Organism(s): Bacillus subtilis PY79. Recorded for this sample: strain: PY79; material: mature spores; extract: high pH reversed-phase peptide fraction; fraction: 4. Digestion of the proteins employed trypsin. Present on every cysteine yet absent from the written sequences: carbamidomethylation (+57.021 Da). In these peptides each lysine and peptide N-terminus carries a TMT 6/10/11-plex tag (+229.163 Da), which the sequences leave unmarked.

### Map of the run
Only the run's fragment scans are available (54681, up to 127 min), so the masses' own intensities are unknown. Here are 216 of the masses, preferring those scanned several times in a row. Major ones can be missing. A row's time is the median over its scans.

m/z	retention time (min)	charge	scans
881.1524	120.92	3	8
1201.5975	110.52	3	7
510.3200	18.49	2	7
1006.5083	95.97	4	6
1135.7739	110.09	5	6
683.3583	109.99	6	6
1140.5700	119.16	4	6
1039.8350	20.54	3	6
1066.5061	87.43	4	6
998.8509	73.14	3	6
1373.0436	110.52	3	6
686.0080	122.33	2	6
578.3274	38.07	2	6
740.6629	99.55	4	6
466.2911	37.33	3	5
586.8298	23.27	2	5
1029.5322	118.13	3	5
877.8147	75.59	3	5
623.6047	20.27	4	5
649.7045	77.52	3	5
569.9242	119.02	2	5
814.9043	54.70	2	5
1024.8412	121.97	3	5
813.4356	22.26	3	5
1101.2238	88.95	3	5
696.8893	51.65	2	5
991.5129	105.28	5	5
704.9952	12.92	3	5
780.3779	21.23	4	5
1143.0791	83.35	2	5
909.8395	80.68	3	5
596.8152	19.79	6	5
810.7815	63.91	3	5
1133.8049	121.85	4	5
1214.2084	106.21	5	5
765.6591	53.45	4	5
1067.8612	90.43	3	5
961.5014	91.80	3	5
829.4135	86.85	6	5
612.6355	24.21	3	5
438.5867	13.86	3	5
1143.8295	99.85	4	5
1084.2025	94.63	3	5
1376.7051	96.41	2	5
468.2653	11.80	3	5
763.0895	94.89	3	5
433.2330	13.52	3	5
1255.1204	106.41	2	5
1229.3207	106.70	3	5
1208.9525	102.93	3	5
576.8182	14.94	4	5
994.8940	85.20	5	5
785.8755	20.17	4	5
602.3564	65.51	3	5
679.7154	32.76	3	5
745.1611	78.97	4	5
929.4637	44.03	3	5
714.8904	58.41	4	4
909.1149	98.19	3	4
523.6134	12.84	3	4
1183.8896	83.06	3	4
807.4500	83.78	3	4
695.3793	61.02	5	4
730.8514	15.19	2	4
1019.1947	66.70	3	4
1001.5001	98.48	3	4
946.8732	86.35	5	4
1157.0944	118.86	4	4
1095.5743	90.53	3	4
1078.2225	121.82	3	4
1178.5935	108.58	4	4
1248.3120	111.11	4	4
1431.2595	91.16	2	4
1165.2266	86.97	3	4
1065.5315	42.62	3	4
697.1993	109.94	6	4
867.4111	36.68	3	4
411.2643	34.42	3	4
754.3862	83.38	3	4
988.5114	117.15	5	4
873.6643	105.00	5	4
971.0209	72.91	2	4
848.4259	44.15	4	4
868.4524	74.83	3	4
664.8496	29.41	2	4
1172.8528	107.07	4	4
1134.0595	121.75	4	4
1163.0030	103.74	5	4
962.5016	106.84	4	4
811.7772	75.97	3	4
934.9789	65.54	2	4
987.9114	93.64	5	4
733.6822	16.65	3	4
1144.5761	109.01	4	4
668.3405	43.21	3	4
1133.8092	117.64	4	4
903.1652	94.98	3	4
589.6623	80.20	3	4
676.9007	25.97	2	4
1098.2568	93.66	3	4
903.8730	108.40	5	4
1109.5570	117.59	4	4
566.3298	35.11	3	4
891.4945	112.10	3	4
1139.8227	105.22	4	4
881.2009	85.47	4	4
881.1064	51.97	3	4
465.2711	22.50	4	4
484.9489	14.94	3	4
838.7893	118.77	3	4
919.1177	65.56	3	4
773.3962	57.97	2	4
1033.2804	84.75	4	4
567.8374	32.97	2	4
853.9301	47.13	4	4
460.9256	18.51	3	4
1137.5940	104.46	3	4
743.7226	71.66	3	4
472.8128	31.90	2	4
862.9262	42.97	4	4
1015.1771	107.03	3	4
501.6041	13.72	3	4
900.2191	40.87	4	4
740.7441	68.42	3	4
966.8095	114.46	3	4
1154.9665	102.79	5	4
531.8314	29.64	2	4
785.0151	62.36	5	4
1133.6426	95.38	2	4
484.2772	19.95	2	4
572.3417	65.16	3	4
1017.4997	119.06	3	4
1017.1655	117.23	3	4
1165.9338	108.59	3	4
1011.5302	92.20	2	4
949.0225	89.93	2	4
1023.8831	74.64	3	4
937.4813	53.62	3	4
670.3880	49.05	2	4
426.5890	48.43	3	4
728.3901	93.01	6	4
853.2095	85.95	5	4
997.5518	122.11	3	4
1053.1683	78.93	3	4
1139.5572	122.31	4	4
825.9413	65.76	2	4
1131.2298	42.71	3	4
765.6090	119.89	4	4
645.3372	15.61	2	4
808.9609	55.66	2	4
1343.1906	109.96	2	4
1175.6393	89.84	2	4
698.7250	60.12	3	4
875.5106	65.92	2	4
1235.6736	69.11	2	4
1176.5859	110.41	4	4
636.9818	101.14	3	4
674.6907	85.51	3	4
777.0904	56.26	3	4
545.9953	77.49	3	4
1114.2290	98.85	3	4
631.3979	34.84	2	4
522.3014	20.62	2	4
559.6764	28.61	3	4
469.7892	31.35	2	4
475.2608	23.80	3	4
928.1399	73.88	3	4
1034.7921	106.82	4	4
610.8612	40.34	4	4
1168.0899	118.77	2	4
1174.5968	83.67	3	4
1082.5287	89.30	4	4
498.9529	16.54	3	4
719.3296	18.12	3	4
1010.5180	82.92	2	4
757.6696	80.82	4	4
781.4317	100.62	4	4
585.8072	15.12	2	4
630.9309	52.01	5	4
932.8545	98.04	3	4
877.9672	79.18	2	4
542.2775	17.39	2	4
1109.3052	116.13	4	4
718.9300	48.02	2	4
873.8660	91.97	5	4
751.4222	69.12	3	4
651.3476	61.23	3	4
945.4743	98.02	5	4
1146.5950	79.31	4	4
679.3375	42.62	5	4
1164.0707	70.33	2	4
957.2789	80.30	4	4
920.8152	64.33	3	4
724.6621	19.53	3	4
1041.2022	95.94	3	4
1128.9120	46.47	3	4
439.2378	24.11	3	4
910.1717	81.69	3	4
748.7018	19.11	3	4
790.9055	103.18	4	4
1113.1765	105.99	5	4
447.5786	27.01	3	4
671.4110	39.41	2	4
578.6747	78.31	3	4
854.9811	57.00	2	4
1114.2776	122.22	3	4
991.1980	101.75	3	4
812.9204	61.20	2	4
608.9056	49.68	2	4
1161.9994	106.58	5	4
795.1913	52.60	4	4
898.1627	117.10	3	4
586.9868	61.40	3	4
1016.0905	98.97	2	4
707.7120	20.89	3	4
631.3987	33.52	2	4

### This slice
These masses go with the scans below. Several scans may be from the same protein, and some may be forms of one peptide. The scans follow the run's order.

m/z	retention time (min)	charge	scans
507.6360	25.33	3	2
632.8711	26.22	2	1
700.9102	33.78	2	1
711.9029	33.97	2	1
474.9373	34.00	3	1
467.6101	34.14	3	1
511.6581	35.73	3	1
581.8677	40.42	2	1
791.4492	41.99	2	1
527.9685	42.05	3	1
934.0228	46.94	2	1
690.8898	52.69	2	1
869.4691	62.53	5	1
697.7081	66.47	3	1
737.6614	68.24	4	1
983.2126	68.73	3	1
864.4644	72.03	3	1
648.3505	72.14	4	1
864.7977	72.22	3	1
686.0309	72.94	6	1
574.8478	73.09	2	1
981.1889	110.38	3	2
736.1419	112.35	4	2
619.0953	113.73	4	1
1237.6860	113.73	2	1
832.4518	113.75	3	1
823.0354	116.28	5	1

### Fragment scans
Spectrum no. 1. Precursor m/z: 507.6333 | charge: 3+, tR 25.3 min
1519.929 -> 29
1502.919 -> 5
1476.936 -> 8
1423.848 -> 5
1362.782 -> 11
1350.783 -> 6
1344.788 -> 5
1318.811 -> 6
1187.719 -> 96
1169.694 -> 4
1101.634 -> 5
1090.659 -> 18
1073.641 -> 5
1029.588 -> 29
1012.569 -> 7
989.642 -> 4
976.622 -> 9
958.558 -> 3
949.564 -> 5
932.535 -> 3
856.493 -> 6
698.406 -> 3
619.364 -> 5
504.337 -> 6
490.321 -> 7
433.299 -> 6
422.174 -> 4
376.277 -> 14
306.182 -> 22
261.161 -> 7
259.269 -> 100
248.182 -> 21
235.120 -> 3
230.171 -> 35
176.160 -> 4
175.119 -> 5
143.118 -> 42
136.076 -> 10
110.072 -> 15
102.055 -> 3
Best match: no reliable match

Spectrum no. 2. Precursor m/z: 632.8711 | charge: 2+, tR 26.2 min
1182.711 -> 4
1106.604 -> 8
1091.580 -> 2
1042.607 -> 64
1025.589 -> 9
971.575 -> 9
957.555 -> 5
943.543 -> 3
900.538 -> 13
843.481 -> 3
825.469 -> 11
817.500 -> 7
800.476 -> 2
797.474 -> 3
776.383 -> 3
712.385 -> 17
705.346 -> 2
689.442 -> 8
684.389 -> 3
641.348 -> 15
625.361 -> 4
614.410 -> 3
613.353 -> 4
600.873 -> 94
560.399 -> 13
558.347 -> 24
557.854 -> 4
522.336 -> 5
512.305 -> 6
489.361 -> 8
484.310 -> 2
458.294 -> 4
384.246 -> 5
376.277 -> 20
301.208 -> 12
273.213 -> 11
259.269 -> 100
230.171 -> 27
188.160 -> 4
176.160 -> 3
Best match: AM(ox)QEAIK
Reliability: high
Protein: 3-oxoacyl-[acyl-carrier-protein] synthase 2 (fabF, O34340)
Fragment matches: {"prec-CH4SO++": 600.873, "intact tag": 230.171, "y1": 376.277, "b5-CH4SO": 712.385, "b4-CH4SO": 641.348, "y6-CH4SO": 900.538, "y3": 560.399, "b1": 301.208, "a1": 273.213, "b6-CH4SO": 825.469, "y2": 489.361, "y4": 689.442, "y5": 817.500, "b3-CH4SO": 512.305, "b2-CH4SO": 384.246, "b5": 776.383, "y5-NH3": 800.476, "b4": 705.346}

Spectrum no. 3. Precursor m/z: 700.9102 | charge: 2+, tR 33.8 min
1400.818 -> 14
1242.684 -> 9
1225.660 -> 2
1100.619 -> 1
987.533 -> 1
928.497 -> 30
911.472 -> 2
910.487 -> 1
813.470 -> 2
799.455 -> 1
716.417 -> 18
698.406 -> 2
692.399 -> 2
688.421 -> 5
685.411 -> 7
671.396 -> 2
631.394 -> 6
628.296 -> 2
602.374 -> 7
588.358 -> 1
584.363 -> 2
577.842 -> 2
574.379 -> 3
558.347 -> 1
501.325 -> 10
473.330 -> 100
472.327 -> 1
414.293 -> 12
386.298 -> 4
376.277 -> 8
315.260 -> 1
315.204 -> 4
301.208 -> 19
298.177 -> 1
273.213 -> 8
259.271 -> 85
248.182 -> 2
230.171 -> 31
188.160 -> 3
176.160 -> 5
Best match: ALSTNPDPK
Reliability: high
Protein: 3-oxoacyl-[acyl-carrier-protein] synthase 2 (fabF, O34340)
Fragment matches: {"y2": 473.330, "intact tag": 230.171, "b7": 928.497, "b1": 301.208, "b5": 716.417, "prec": 1400.818, "b2": 414.293, "b3": 501.325, "y1": 376.277, "a1": 273.213, "b4": 602.374, "y4": 685.411, "a5": 688.421, "a2": 386.298, "a4": 574.379, "b4-H2O": 584.363, "b6": 813.470, "prec-NH3++": 692.399, "b5-H2O": 698.406, "b7-NH3": 911.472, "y7": 987.533, "b7-H2O": 910.487, "y3": 588.358, "y5": 799.455, "y8": 1100.619}

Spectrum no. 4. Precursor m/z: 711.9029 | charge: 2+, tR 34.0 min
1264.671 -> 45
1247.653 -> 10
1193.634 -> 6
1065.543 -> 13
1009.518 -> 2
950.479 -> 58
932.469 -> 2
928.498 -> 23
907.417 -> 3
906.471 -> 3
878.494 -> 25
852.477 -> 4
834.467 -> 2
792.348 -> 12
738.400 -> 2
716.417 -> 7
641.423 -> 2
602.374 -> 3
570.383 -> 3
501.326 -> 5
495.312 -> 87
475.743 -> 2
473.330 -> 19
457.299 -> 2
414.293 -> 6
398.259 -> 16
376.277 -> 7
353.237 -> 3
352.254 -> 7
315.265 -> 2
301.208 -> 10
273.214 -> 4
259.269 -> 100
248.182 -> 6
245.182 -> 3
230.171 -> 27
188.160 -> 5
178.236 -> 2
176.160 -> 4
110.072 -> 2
Relative to scan 3, the neutral mass is about 21.99 Da heavier. Recurring here: that scan's b1, b2, b3, b4, b5, y1 and y2. Moved by the same mass: that scan's b7 to 950.479, y7 to 1009.518.
Best match: ALSTNPDPK, carrying a sodium ion in place of a proton (+21.982 Da) at an undetermined site
Reliability: fairly high
Protein: 3-oxoacyl-[acyl-carrier-protein] synthase 2 (fabF, O34340)
Fragment matches: {"b7": 950.479, "intact tag": 230.171, "y2": 473.330, "b1": 301.208, "b5": 716.417, "y1": 376.277, "b2": 414.293, "b3": 501.326, "a1": 273.214, "b4": 602.374, "b7-H2O": 932.469, "y7": 1009.518}

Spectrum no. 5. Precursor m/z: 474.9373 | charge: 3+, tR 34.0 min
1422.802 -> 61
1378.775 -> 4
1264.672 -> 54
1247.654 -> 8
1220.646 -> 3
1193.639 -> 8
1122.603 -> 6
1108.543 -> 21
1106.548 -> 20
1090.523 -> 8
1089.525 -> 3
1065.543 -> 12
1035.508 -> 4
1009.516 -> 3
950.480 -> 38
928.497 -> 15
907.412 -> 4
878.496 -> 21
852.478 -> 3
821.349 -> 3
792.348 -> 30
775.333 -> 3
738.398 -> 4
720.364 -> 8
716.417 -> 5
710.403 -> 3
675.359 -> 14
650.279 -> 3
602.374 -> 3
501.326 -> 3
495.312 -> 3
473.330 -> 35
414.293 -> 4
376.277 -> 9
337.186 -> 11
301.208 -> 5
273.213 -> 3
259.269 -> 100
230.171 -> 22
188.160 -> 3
Same neutral mass as scan 4, in a different charge state and at about the same time. The peaks in common include scan 4's b2, b3, b4, b5, b7, y1, y2 and y7.
Best match: ALSTNPDPK plus a sodium ion in place of a proton (+21.982 Da), site not determined
Reliability: fairly high
Protein: 3-oxoacyl-[acyl-carrier-protein] synthase 2 (fabF, O34340)
Fragment matches: {"prec": 1422.802, "b7": 950.480, "y2": 473.330, "intact tag": 230.171, "y1": 376.277, "y8": 1122.603, "b1": 301.208, "b5": 716.417, "b2": 414.293, "y7": 1009.516, "b3": 501.326, "a1": 273.213, "b4": 602.374}

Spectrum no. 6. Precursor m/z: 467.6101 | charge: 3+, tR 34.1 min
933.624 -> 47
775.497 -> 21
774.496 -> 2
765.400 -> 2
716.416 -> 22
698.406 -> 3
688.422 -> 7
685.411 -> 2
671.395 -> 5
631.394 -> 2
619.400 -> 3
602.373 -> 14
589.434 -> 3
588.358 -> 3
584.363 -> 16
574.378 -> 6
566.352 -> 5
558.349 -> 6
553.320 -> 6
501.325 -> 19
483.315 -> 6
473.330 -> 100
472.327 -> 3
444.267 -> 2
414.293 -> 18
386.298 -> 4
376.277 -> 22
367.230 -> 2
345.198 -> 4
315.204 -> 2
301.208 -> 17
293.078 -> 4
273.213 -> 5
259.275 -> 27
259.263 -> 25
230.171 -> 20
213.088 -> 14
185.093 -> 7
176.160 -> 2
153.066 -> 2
The same neutral mass as scan 3, in a different charge state and at about the same time. The peaks in common include scan 3's b2, b3, b4, b5, y1, y2, y3 and y4.
Best match: ALSTNPDPK
Reliability: high
Protein: 3-oxoacyl-[acyl-carrier-protein] synthase 2 (fabF, O34340)
Fragment matches: {"y2": 473.330, "y1": 376.277, "b5": 716.416, "intact tag": 230.171, "b3": 501.325, "b2": 414.293, "b1": 301.208, "b4-H2O": 584.363, "b4": 602.373, "internal PD": 213.088, "a5": 688.422, "internal PD-CO": 185.093, "a4": 574.378, "b3-H2O": 483.315, "a1": 273.213, "a2": 386.298, "y3": 588.358, "b5-H2O": 698.406, "y4": 685.411}

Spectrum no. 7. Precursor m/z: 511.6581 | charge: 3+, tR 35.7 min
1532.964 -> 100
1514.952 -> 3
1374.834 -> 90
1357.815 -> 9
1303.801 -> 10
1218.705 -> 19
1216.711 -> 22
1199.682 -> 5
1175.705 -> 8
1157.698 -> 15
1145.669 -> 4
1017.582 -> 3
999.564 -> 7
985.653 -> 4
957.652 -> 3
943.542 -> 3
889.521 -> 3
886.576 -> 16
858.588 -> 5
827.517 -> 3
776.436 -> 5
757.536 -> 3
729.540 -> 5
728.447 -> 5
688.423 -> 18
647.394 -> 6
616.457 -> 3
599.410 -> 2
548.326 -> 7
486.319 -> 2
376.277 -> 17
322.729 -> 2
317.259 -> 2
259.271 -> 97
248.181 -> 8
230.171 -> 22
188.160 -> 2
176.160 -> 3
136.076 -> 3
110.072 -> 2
Best match: GKIEVGDK
Reliability: high
Protein: Uncharacterized protein YlbL (ylbL, O34470)
Fragment matches: {"prec": 1532.964, "intact tag": 230.171, "y1": 376.277, "b4": 886.576, "b7": 1157.698, "y3": 548.326, "y4": 647.394, "a4": 858.588, "a3": 729.540, "y5": 776.436, "b5": 985.653, "a5": 957.652, "a2": 616.457, "b3": 757.536, "y6": 889.521, "b2++": 322.729}

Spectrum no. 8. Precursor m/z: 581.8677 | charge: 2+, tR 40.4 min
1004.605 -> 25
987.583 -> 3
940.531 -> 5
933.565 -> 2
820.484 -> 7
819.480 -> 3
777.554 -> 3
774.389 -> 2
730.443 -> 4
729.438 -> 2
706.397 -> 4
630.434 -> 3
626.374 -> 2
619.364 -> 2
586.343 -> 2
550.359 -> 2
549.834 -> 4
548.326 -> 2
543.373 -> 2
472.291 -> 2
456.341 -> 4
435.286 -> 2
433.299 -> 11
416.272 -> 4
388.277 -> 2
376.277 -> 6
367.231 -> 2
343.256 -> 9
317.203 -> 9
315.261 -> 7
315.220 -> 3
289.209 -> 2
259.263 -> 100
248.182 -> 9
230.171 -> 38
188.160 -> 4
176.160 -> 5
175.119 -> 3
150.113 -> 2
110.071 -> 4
Best match: IISADGK as its M+1 isotope
Reliability: high
Protein: Uncharacterized protein YlbL (ylbL, O34470)
Fragment matches: {"intact tag": 230.171, "y2": 433.299, "b1": 343.256, "a1": 315.261, "y6 iso1": 820.484, "y1": 376.277, "b5 iso1": 730.443, "b2": 456.341, "y2-NH3": 416.272, "y5": 706.397, "y6": 819.480, "b3": 543.373, "b5": 729.438, "y3": 548.326, "y4": 619.364}

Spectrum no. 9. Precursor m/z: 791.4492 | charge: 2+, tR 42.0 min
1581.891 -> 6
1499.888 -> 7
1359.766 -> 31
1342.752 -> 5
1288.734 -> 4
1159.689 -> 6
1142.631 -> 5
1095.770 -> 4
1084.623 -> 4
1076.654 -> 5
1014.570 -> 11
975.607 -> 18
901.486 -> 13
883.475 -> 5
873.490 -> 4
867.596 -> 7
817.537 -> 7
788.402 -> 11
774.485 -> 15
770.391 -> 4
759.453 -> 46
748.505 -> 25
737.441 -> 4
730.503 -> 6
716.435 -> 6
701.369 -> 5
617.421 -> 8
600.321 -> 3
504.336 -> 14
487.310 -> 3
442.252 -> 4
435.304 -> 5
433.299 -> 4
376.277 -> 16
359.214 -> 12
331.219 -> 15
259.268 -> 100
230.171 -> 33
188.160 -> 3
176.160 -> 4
Best match: EM(ox)TGTSLIQK
Reliability: high
Protein: 2,3-bisphosphoglycerate-independent phosphoglycerate mutase (gpmI, P39773)
Fragment matches: {"prec-CH4SO++": 759.453, "intact tag": 230.171, "y7": 975.607, "y1": 376.277, "a1": 331.219, "y2": 504.336, "b7-CH4SO": 901.486, "b1": 359.214, "b6-CH4SO": 788.402, "b8-CH4SO": 1014.570, "y3": 617.421, "y5": 817.537, "y9-CH4SO": 1159.689, "y4": 730.503, "prec": 1581.891, "b5-CH4SO": 701.369, "y8": 1076.654, "b9-CH4SO": 1142.631, "b2-CH4SO": 442.252, "y2-NH3": 487.310, "b4-CH4SO": 600.321}

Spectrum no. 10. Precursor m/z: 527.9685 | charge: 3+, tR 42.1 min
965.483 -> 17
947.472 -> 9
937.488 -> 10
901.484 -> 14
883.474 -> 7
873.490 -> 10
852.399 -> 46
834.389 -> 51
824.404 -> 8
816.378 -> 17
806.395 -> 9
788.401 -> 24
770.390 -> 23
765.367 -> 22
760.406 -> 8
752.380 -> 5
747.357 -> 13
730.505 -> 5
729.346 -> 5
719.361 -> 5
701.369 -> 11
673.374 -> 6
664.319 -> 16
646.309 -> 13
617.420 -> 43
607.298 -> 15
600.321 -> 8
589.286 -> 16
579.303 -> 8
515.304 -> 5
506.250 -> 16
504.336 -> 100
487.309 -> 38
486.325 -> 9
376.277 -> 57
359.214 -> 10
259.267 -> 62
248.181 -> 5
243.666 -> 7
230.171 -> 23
The same neutral mass as scan 9, at another charge and at about the same time. Shared peaks include scan 9's b1, y1, y2, y3 and y4.
Best match: EM(ox)TGTSLIQK
Reliability: high
Protein: 2,3-bisphosphoglycerate-independent phosphoglycerate mutase (gpmI, P39773)
Fragment matches: {"y2": 504.336, "y1": 376.277, "b6-H2O": 834.389, "b6": 852.399, "y3": 617.420, "y2-NH3": 487.309, "b6-CH4SO": 788.401, "intact tag": 230.171, "b5": 765.367, "b7": 965.483, "b4": 664.319, "b2": 506.250, "b3-H2O": 589.286, "b3": 607.298, "b7-CH4SO": 901.484, "b4-H2O": 646.309, "b5-H2O": 747.357, "b5-CH4SO": 701.369, "b1": 359.214, "a7": 937.488, "b7-H2O": 947.472, "y2-H2O": 486.325, "b4-CH4SO": 600.321, "a3": 579.303, "a6": 824.404, "y4": 730.505}

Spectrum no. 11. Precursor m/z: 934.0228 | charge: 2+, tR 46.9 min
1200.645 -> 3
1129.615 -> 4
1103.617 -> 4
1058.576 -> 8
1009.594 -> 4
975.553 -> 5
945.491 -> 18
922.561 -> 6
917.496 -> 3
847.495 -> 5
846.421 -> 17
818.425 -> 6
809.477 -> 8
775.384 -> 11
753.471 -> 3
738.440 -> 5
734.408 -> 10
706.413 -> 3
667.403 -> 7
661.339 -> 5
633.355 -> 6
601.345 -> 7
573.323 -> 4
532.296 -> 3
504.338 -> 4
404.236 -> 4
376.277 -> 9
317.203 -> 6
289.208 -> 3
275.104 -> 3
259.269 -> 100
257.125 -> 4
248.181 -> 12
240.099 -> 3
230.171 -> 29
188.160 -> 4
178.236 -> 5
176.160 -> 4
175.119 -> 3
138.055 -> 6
Best match: SSQENAVIAAYQK
Reliability: high
Protein: Uncharacterized protein YlbL (ylbL, O34470)
Fragment matches: {"intact tag": 230.171, "b7": 945.491, "b6": 846.421, "b5": 775.384, "y1": 376.277, "b8": 1058.576, "y5": 809.477, "y3": 667.403, "a6": 818.425, "y6": 922.561, "b1": 317.203, "b4": 661.339, "y4": 738.440, "y2": 504.338, "b9": 1129.615, "b2": 404.236, "b3": 532.296, "a7": 917.496, "b10": 1200.645, "a1": 289.208}

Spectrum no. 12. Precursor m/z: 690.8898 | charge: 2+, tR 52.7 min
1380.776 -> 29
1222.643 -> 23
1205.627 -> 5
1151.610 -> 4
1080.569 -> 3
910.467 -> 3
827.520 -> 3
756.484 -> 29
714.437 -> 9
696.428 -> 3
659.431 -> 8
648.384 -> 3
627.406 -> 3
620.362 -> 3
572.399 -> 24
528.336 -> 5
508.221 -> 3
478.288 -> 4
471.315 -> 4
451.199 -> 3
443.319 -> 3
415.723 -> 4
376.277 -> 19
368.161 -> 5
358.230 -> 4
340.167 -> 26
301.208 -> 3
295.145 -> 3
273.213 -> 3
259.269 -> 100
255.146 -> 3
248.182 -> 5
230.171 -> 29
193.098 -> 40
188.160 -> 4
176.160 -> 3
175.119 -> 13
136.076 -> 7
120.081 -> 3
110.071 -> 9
Best match: AGIGVSLYTDR
Reliability: fairly high
Protein: Uncharacterized protein YlbL (ylbL, O34470)
Fragment matches: {"prec": 1380.776, "intact tag": 230.171, "y1": 175.119, "b6": 714.437, "Imm-Y": 136.076, "b4": 528.336, "b2": 358.230, "b3": 471.315, "a3": 443.319, "b5": 627.406, "b1": 301.208, "y8": 910.467, "b7": 827.520, "b6-H2O": 696.428, "y10": 1080.569, "a1": 273.213}

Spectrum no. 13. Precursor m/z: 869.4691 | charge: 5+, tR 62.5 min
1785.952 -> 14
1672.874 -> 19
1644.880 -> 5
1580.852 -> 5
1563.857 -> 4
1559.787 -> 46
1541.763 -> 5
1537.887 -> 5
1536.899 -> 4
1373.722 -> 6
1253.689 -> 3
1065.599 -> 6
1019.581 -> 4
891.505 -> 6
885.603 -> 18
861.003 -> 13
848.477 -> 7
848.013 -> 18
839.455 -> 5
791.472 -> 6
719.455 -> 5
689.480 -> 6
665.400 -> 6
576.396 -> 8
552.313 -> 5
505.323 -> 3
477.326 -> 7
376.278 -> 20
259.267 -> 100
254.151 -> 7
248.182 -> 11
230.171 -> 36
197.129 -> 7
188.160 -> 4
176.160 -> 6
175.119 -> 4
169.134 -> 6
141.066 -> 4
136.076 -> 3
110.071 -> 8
Best match: GGHAIITADHGNADILITESGEPHTAHTTNPVPVIVTK as its M+1 isotope
Reliability: medium
Next best: GGHAIITADHGNADILITESGEPHTAHTTN(deam)PVPVIVTK - very low
The 1 Da shift has two readings: isotope or deamidation.
Protein: 2,3-bisphosphoglycerate-independent phosphoglycerate mutase (gpmI, P39773)
Fragment matches for the leading candidate: {"b14": 1559.787, "intact tag": 230.171, "y1": 376.278, "b15": 1672.874, "y6": 885.603, "b16": 1785.952, "y3": 576.396, "Imm-H": 110.071, "y2": 477.326, "y4": 689.480, "b12": 1373.722, "b5": 665.400, "b9": 1065.599, "b14-H2O": 1541.763, "b4": 552.313, "a15": 1644.880}

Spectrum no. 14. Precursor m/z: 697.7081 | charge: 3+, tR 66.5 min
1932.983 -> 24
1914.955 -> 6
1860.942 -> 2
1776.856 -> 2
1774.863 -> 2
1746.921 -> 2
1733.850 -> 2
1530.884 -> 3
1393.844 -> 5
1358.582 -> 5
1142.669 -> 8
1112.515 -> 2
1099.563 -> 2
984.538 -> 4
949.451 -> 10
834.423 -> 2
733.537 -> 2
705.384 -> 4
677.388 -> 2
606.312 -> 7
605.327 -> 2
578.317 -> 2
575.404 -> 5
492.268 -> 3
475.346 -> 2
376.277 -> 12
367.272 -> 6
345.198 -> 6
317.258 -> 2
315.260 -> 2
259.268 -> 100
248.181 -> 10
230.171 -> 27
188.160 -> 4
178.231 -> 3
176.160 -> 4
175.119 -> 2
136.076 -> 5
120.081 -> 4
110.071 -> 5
Best match: DFNVEDYMDKK
Reliability: high
Protein: 3-oxoacyl-[acyl-carrier-protein] synthase 2 (fabF, O34340)
Fragment matches: {"intact tag": 230.171, "y1": 376.277, "b6": 949.451, "y5": 1142.669, "b3": 606.312, "y2++": 367.272, "b1": 345.198, "Imm-Y": 136.076, "b9": 1358.582, "Imm-F": 120.081, "b4": 705.384, "b2": 492.268, "a4": 677.388, "b7": 1112.515, "y10": 1746.921, "b5": 834.423, "y2": 733.537, "a3": 578.317}

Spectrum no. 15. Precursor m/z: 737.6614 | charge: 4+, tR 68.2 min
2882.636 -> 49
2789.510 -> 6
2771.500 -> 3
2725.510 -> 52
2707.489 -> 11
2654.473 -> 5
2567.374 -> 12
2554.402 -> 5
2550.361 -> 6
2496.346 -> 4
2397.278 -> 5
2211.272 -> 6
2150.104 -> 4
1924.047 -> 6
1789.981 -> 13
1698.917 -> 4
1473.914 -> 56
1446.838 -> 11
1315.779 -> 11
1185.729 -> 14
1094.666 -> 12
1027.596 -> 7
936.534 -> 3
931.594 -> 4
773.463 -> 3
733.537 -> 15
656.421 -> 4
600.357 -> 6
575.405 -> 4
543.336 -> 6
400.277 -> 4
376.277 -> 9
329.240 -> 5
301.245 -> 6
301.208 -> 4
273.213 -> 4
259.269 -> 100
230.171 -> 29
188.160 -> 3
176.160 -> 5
Best match: VAAELKDFNVEDYM(ox)DKK
Reliability: high
Protein: 3-oxoacyl-[acyl-carrier-protein] synthase 2 (fabF, O34340)
Fragment matches: {"intact tag": 230.171, "y2": 733.537, "b7": 1185.729, "b12": 1789.981, "y5-CH4SO": 1094.666, "b9": 1446.838, "b8-NH3": 1315.779, "y1": 376.277, "b4": 600.357, "a1": 301.245, "b1": 329.240, "y10-CH4SO": 1698.917, "b2": 400.277, "b10++": 773.463}

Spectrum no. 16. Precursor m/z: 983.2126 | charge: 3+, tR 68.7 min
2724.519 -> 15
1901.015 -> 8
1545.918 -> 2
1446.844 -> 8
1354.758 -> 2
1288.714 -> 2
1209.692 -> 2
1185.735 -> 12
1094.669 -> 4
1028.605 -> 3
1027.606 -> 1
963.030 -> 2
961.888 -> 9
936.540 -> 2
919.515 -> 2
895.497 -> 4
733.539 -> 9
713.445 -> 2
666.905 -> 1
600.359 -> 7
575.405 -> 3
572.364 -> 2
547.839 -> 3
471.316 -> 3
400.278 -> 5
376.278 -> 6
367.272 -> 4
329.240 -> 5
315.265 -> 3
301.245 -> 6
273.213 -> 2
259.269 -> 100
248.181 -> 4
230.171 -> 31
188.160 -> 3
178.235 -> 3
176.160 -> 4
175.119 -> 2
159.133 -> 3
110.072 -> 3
The same neutral mass as scan 15, in a different charge state and at about the same time. Shared peaks include scan 15's b1, b2, b4, b7, b9, y1 and y2.
Best match: VAAELKDFNVEDYM(ox)DKK
Reliability: high
Protein: 3-oxoacyl-[acyl-carrier-protein] synthase 2 (fabF, O34340)
Fragment matches: {"intact tag": 230.171, "b7": 1185.735, "y2": 733.539, "prec-CH4SO+++": 961.888, "b9": 1446.844, "b4": 600.359, "a1": 301.245, "y1": 376.278, "b1": 329.240, "b2": 400.278, "y2++": 367.272, "y5-CH4SO": 1094.669, "b12++": 895.497, "b3": 471.316, "b10": 1545.918, "b5": 713.445, "y6-CH4SO": 1209.692, "a4": 572.364, "b8++": 666.905}

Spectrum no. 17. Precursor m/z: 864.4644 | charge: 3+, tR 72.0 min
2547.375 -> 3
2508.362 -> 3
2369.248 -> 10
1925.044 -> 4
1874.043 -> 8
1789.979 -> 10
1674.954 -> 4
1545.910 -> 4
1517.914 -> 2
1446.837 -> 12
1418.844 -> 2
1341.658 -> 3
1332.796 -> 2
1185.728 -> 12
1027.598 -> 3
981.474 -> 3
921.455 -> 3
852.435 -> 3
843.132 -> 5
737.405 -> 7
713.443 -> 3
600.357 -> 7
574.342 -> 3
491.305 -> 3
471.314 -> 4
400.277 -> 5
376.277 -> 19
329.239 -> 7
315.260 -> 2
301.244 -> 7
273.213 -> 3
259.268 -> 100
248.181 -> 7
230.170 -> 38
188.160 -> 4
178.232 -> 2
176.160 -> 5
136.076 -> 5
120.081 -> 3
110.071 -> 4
Best match: VAAELKDFNVEDYM(ox)DK as its M+1 isotope
Reliability: high
Protein: 3-oxoacyl-[acyl-carrier-protein] synthase 2 (fabF, O34340)
Fragment matches: {"intact tag": 230.170, "y1": 376.277, "b9": 1446.837, "b7": 1185.728, "b12": 1789.979, "b1": 329.239, "b4": 600.357, "a1": 301.244, "y4-CH4SO": 737.405, "b2": 400.277, "Imm-Y": 136.076, "b11": 1674.954, "b3": 471.314, "b10": 1545.910, "y6-CH4SO": 981.474, "y2": 491.305, "y5-CH4SO": 852.435, "y3-CH4SO": 574.342, "b5": 713.443, "Imm-F": 120.081, "y9-CH4SO": 1341.658, "a10": 1517.914, "a9": 1418.844, "b8": 1332.796}

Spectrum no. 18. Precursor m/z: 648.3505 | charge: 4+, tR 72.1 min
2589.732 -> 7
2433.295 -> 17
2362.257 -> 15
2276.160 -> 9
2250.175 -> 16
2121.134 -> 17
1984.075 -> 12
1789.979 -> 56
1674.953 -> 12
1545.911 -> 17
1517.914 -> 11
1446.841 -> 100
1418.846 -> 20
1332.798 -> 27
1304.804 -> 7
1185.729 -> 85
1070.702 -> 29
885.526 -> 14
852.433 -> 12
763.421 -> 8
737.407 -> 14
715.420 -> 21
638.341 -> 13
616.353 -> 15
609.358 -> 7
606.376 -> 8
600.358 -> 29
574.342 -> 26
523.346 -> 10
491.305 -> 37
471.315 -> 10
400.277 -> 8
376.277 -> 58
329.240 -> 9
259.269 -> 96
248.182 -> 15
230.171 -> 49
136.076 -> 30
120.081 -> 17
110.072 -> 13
Compared with scan 16, this peptide measures about 357.24 Da lighter. Shared peaks include scan 16's b1, b2, b3, b4, b7, b9, b10 and y1.
Best match: VAAELKDFNVEDYM(ox)DK
Reliability: high
Protein: 3-oxoacyl-[acyl-carrier-protein] synthase 2 (fabF, O34340)
Fragment matches: {"b9": 1446.841, "b7": 1185.729, "y1": 376.277, "b12": 1789.979, "intact tag": 230.171, "y2": 491.305, "Imm-Y": 136.076, "b6": 1070.702, "b4": 600.358, "b8": 1332.798, "y3-CH4SO": 574.342, "internal ELKD": 715.420, "a9": 1418.846, "b10": 1545.911, "Imm-F": 120.081, "y4-CH4SO": 737.407, "y3": 638.341, "y5-CH4SO": 852.433, "b11": 1674.953, "a10": 1517.914, "b3": 471.315, "b1": 329.240, "b2": 400.277, "a8": 1304.804}

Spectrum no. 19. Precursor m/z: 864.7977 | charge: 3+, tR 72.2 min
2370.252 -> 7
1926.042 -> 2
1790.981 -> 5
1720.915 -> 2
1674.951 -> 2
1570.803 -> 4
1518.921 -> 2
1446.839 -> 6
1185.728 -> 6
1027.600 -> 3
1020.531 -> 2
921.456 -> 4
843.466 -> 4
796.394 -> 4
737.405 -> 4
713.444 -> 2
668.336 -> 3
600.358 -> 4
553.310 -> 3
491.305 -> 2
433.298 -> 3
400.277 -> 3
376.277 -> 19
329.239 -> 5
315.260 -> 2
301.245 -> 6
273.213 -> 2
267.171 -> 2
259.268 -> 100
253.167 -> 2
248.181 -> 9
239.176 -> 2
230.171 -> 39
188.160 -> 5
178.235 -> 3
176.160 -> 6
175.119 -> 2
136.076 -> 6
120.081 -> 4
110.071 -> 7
Best match: VAAELKDFNVEDYM(ox)DK as its M+2 isotope
Reliability: high
Protein: 3-oxoacyl-[acyl-carrier-protein] synthase 2 (fabF, O34340)
Fragment matches: {"intact tag": 230.171, "y1": 376.277, "b7": 1185.728, "Imm-Y": 136.076, "a1": 301.245, "b9": 1446.839, "b1": 329.239, "b4": 600.358, "y4-CH4SO": 737.405, "Imm-F": 120.081, "b2": 400.277, "b5": 713.444, "b11": 1674.951, "y2": 491.305}

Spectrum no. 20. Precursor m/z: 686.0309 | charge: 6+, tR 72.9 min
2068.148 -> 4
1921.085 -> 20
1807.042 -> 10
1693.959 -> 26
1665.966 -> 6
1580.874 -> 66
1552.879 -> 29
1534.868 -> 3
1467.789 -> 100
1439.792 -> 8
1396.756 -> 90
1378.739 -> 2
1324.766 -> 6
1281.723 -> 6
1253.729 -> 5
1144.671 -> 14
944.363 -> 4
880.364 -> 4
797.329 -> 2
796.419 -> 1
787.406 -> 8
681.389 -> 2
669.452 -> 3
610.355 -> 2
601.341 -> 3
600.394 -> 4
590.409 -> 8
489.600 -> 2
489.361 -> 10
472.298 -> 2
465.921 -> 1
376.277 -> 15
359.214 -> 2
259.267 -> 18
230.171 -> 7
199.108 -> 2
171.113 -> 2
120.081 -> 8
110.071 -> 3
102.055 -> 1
Best match: EIEADKHDAIILNFANPDM(ox)VGHSGM(ox)VEPTIK
Reliability: high
Protein: 2,3-bisphosphoglycerate-independent phosphoglycerate mutase (gpmI, P39773)
Fragment matches: {"b9": 1467.789, "b8": 1396.756, "b10": 1580.874, "a10": 1552.879, "b11": 1693.959, "b13": 1921.085, "y1": 376.277, "b6": 1144.671, "y2": 489.361, "b12": 1807.042, "Imm-F": 120.081, "y3": 590.409, "b5": 787.406, "a9": 1439.792, "intact tag": 230.171, "b7": 1281.723, "a11": 1665.966, "a7": 1253.729, "b14": 2068.148, "Imm-H": 110.071, "b3": 601.341, "y4-H2O": 669.452, "b8-H2O": 1378.739, "internal DKH": 610.355, "b2": 472.298, "b1": 359.214, "internal PT-CO": 171.113, "internal PT": 199.108, "internal ADKH": 681.389, "Imm-E": 102.055}

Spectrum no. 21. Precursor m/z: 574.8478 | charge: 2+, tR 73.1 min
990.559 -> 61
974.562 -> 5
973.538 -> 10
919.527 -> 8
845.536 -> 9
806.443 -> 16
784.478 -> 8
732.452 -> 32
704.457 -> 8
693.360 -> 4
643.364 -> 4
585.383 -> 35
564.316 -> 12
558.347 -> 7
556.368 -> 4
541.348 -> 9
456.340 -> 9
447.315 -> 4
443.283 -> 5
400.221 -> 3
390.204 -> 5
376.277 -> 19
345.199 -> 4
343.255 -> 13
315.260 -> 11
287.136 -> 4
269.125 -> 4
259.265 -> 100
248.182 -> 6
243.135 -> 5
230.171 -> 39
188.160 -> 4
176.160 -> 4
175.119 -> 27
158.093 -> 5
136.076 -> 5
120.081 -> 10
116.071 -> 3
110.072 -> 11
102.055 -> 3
Best match: IIEFIER
Reliability: high
Protein: Multidrug-efflux transporter 2 regulator (bltR, P39842)
Fragment matches: {"intact tag": 230.171, "b3": 585.383, "b4": 732.452, "y1": 175.119, "y6": 806.443, "b1": 343.255, "y4": 564.316, "a1": 315.260, "Imm-F": 120.081, "b5": 845.536, "b2": 456.340, "a4": 704.457, "internal IEF": 390.204, "y1-NH3": 158.093, "y5": 693.360, "y2-NH3": 287.136, "y3-NH3": 400.221, "Imm-E": 102.055}

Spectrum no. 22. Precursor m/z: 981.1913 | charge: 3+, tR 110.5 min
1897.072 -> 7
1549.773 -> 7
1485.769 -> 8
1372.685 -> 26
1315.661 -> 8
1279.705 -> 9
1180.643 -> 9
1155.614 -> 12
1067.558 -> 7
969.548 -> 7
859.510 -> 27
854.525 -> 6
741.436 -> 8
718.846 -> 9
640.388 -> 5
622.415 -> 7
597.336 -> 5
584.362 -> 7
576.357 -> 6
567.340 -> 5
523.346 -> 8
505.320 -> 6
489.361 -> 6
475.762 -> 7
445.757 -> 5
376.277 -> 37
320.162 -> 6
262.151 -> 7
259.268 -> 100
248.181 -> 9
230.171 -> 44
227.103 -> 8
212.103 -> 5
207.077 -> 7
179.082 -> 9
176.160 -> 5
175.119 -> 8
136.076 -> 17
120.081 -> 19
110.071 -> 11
Best match: NRDGFVM(ox)GEGAGIIVLEELEHALAR
Reliability: fairly high
Protein: 3-oxoacyl-[acyl-carrier-protein] synthase 2 (fabF, O34340)
Fragment matches: {"intact tag": 230.171, "b12-CH4SO": 1372.685, "Imm-F": 120.081, "y22-NH3++": 1155.614, "Imm-H": 110.071, "y10": 1180.643, "b12++": 718.846, "y11": 1279.705, "y1": 175.119, "b11-CH4SO": 1315.661, "b13-CH4SO": 1485.769, "b13": 1549.773, "y9": 1067.558, "y5": 567.340, "b3-H2O": 597.336}
Further peaks fit a co-eluting peptide: APELTLDGEFQFDAAFVPSVAEK (3+), giving y1 376.277, y2 505.320, y3 576.357, b4 640.388, b5 741.436, b6 854.525, y6 859.510, b7 969.548

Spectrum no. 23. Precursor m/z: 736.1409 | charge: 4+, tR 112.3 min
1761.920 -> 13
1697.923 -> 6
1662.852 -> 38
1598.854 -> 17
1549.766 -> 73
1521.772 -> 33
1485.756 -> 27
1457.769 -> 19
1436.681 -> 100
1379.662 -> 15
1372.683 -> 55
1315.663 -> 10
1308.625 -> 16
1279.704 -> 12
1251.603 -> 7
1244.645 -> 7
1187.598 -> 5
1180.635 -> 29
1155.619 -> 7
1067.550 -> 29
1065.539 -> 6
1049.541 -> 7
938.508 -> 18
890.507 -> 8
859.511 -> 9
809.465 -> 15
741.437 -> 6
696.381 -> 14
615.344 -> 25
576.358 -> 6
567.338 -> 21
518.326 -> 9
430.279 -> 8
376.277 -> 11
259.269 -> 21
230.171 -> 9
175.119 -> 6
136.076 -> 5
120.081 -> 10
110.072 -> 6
Same neutral mass as scan 22, at another charge, but 2 min later. The peaks in common include scan 22's b13, y1, y5, y9, y10 and y11.
Best match: NRDGFVM(ox)GEGAGIIVLEELEHALAR
Reliability: high
Protein: 3-oxoacyl-[acyl-carrier-protein] synthase 2 (fabF, O34340)
Fragment matches: {"b12": 1436.681, "b13": 1549.766, "b12-CH4SO": 1372.683, "b14": 1662.852, "a13": 1521.772, "y10": 1180.635, "y9": 1067.550, "b3": 615.344, "y5": 567.338, "y8": 938.508, "b14-CH4SO": 1598.854, "b10": 1308.625, "y7": 809.465, "b11": 1379.662, "y6": 696.381, "b15": 1761.920, "y11": 1279.704, "b11-CH4SO": 1315.663, "Imm-F": 120.081, "intact tag": 230.171, "y4": 430.279, "b9": 1251.603, "y9-H2O": 1049.541, "b15-CH4SO": 1697.923, "Imm-H": 110.072, "b7": 1065.539, "y1": 175.119, "b9-CH4SO": 1187.598}

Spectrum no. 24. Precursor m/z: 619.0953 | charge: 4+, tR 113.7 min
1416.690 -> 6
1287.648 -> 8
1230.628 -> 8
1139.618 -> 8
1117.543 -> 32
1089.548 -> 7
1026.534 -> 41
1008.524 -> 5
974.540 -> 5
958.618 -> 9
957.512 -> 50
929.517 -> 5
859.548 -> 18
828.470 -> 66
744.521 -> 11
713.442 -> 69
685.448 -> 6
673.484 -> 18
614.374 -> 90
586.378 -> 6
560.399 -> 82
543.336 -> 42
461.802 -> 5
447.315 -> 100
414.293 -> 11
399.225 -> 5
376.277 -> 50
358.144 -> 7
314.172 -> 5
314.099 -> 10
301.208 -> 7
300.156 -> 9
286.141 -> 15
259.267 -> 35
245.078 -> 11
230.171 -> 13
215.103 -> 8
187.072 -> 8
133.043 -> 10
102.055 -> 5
Best match: AIEAVDECLGEVVDAILAK
Reliability: high
Protein: 2,3-bisphosphoglycerate-independent phosphoglycerate mutase (gpmI, P39773)
Fragment matches: {"y2": 447.315, "b4": 614.374, "y3": 560.399, "b5": 713.442, "b6": 828.470, "b7": 957.512, "y1": 376.277, "b3": 543.336, "b8": 1117.543, "y6": 859.548, "y4": 673.484, "internal AVD": 286.141, "intact tag": 230.171, "b2": 414.293, "internal DE": 245.078, "y5": 744.521, "Imm-C(cam)": 133.043, "y7": 958.618, "internal EAV": 300.156, "b10": 1287.648, "b9": 1230.628, "internal VD": 215.103, "internal GE": 187.072, "b1": 301.208, "a8": 1089.548, "b11": 1416.690, "a4": 586.378, "a5": 685.448, "Imm-E": 102.055, "a7": 929.517, "internal LGEV": 399.225, "internal IEA": 314.172}

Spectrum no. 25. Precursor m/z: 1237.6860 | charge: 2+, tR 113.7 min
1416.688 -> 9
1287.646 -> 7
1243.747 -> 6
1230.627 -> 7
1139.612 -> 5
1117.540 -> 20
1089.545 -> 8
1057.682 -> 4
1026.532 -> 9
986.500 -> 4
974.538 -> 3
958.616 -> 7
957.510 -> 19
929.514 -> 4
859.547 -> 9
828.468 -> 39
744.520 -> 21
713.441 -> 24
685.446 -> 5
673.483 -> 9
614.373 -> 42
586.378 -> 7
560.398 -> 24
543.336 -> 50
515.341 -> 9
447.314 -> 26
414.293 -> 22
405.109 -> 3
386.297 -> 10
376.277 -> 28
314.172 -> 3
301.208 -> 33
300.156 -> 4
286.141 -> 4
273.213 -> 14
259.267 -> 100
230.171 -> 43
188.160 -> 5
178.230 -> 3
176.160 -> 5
Best match: AIEAVDECLGEVVDAILAK as its M+1 isotope
Reliability: high
Protein: 2,3-bisphosphoglycerate-independent phosphoglycerate mutase (gpmI, P39773)
Fragment matches: {"b3": 543.336, "intact tag": 230.171, "b4": 614.373, "b6": 828.468, "b1": 301.208, "y1": 376.277, "y2": 447.314, "y3": 560.398, "b5": 713.441, "b2": 414.293, "y5": 744.520, "b8": 1117.540, "b7": 957.510, "a1": 273.213, "a2": 386.297, "a3": 515.341, "y4": 673.483, "y6": 859.547, "b11": 1416.688, "a8": 1089.545, "y7": 958.616, "b10": 1287.646, "a4": 586.378, "b9": 1230.627, "y10": 1243.747, "a5": 685.446, "y8": 1057.682, "internal AVD": 286.141, "internal EAV": 300.156, "a7": 929.514, "internal IEA": 314.172, "internal DEC": 405.109}

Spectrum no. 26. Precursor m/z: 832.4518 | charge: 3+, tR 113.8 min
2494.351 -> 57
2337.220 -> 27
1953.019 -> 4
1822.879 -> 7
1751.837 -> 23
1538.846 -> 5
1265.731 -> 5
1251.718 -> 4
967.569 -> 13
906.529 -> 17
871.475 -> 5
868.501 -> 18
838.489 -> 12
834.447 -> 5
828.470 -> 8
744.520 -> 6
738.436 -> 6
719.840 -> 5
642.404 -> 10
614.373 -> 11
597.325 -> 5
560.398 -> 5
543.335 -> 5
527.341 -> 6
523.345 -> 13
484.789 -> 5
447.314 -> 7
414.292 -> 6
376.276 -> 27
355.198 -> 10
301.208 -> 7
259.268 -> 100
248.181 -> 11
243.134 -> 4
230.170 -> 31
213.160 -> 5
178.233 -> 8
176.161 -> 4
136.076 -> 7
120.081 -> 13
Against scan 24, the neutral mass is about 21.98 Da heavier. The peaks in common include scan 24's b2, b3, b4, b6, y1, y2, y3 and y5.
Best match: AIEAVDECLGEVVDAILAK, carrying a sodium ion in place of a proton (+21.982 Da) at an undetermined site
Reliability: fairly high
Protein: 2,3-bisphosphoglycerate-independent phosphoglycerate mutase (gpmI, P39773)
Fragment matches: {"intact tag": 230.170, "y1": 376.276, "b14": 1751.837, "b4": 614.373, "b6": 828.470, "b1": 301.208, "y2": 447.314, "b15": 1822.879, "b2": 414.292, "y5": 744.520, "y12": 1538.846, "y10": 1265.731, "b3": 543.335, "y3": 560.398, "y13++": 834.447, "y16": 1953.019}

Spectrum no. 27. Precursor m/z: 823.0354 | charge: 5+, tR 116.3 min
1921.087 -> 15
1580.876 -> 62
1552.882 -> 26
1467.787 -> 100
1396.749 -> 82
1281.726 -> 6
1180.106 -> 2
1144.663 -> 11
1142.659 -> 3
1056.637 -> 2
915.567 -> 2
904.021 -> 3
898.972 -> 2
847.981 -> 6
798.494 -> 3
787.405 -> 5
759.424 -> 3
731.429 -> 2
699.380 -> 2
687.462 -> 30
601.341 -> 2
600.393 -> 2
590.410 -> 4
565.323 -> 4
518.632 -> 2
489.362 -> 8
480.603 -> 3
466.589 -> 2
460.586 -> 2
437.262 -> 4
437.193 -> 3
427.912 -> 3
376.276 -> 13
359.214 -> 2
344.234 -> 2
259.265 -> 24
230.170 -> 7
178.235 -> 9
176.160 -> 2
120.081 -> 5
Same neutral mass as scan 20, at another charge, but 43 min later. The peaks in common include that scan's b7, b8, b9, b10, b13, y1, y2 and y3.
Best match: EIEADKHDAIILNFANPDM(ox)VGHSGM(ox)VEPTIK
Reliability: high
Protein: 2,3-bisphosphoglycerate-independent phosphoglycerate mutase (gpmI, P39773)
Fragment matches: {"b9": 1467.787, "b8": 1396.749, "b10": 1580.876, "y4": 687.462, "a10": 1552.882, "b13": 1921.087, "y1": 376.276, "b6": 1144.663, "y2": 489.362, "intact tag": 230.170, "b7": 1281.726, "Imm-F": 120.081, "b5": 787.405, "b11+++": 565.323, "y3": 590.410, "b7+++": 427.912, "b12++": 904.021, "y9-CH4SO": 1142.659, "y5-H2O": 798.494, "y4++": 344.234, "b3": 601.341, "b1": 359.214, "y6": 915.567}

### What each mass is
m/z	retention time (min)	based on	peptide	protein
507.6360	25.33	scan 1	unassigned	-
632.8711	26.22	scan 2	AM(ox)QEAIK	fabF
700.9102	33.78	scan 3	ALSTNPDPK	fabF
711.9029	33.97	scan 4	ALSTNPDPK and a sodium ion in place of a proton (+21.982 Da), position not fixed by the fragments	fabF
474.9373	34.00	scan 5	ALSTNPDPK with a sodium ion in place of a proton (+21.982 Da) (unlocalised)	fabF
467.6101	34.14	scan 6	ALSTNPDPK	fabF
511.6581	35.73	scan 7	GKIEVGDK	ylbL
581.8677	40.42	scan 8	IISADGK as its M+1 isotope	ylbL
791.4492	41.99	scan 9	EM(ox)TGTSLIQK	gpmI
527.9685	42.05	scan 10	EM(ox)TGTSLIQK	gpmI
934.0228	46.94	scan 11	SSQENAVIAAYQK	ylbL
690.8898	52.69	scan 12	AGIGVSLYTDR	ylbL
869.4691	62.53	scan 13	GGHAIITADHGNADILITESGEPHTAHTTNPVPVIVTK as its M+1 isotope (uncertain)	gpmI
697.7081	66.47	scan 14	DFNVEDYMDKK	fabF
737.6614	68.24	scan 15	VAAELKDFNVEDYM(ox)DKK	fabF
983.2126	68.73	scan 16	VAAELKDFNVEDYM(ox)DKK	fabF
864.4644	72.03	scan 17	VAAELKDFNVEDYM(ox)DK as its M+1 isotope	fabF
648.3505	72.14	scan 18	VAAELKDFNVEDYM(ox)DK	fabF
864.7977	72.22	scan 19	VAAELKDFNVEDYM(ox)DK as its M+2 isotope	fabF
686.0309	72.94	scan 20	EIEADKHDAIILNFANPDM(ox)VGHSGM(ox)VEPTIK	gpmI
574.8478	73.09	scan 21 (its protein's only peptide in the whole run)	IIEFIER	bltR (rests on one peptide)
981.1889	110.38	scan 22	NRDGFVM(ox)GEGAGIIVLEELEHALAR	fabF
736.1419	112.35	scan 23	NRDGFVM(ox)GEGAGIIVLEELEHALAR	fabF
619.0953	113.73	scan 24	AIEAVDECLGEVVDAILAK	gpmI
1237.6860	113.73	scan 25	AIEAVDECLGEVVDAILAK as its M+1 isotope	gpmI
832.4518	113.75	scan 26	AIEAVDECLGEVVDAILAK and a sodium ion in place of a proton (+21.982 Da), position not fixed by the fragments	gpmI
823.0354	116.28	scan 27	EIEADKHDAIILNFANPDM(ox)VGHSGM(ox)VEPTIK	gpmI

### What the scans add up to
- Scans 2, 3, 4, 5, 6, 14, 15, 16, 17, 18, 19, 22 and 23: 6 peptides of 3-oxoacyl-[acyl-carrier-protein] synthase 2 (fabF, O34340). These scans cover residues 50-66, 208-216, 225-249 and 282-288 of its 413 residues.
- Scans 7, 8, 11 and 12: 4 peptides of Uncharacterized protein YlbL (ylbL, O34470). These scans cover residues 106-118, 143-157 and 205-215 of its 341 residues.
- Scans 9, 10, 13, 20, 24, 25, 26 and 27: 4 peptides of 2,3-bisphosphoglycerate-independent phosphoglycerate mutase (gpmI, P39773). These scans cover residues 386-473 and 502-511 of its 511 residues.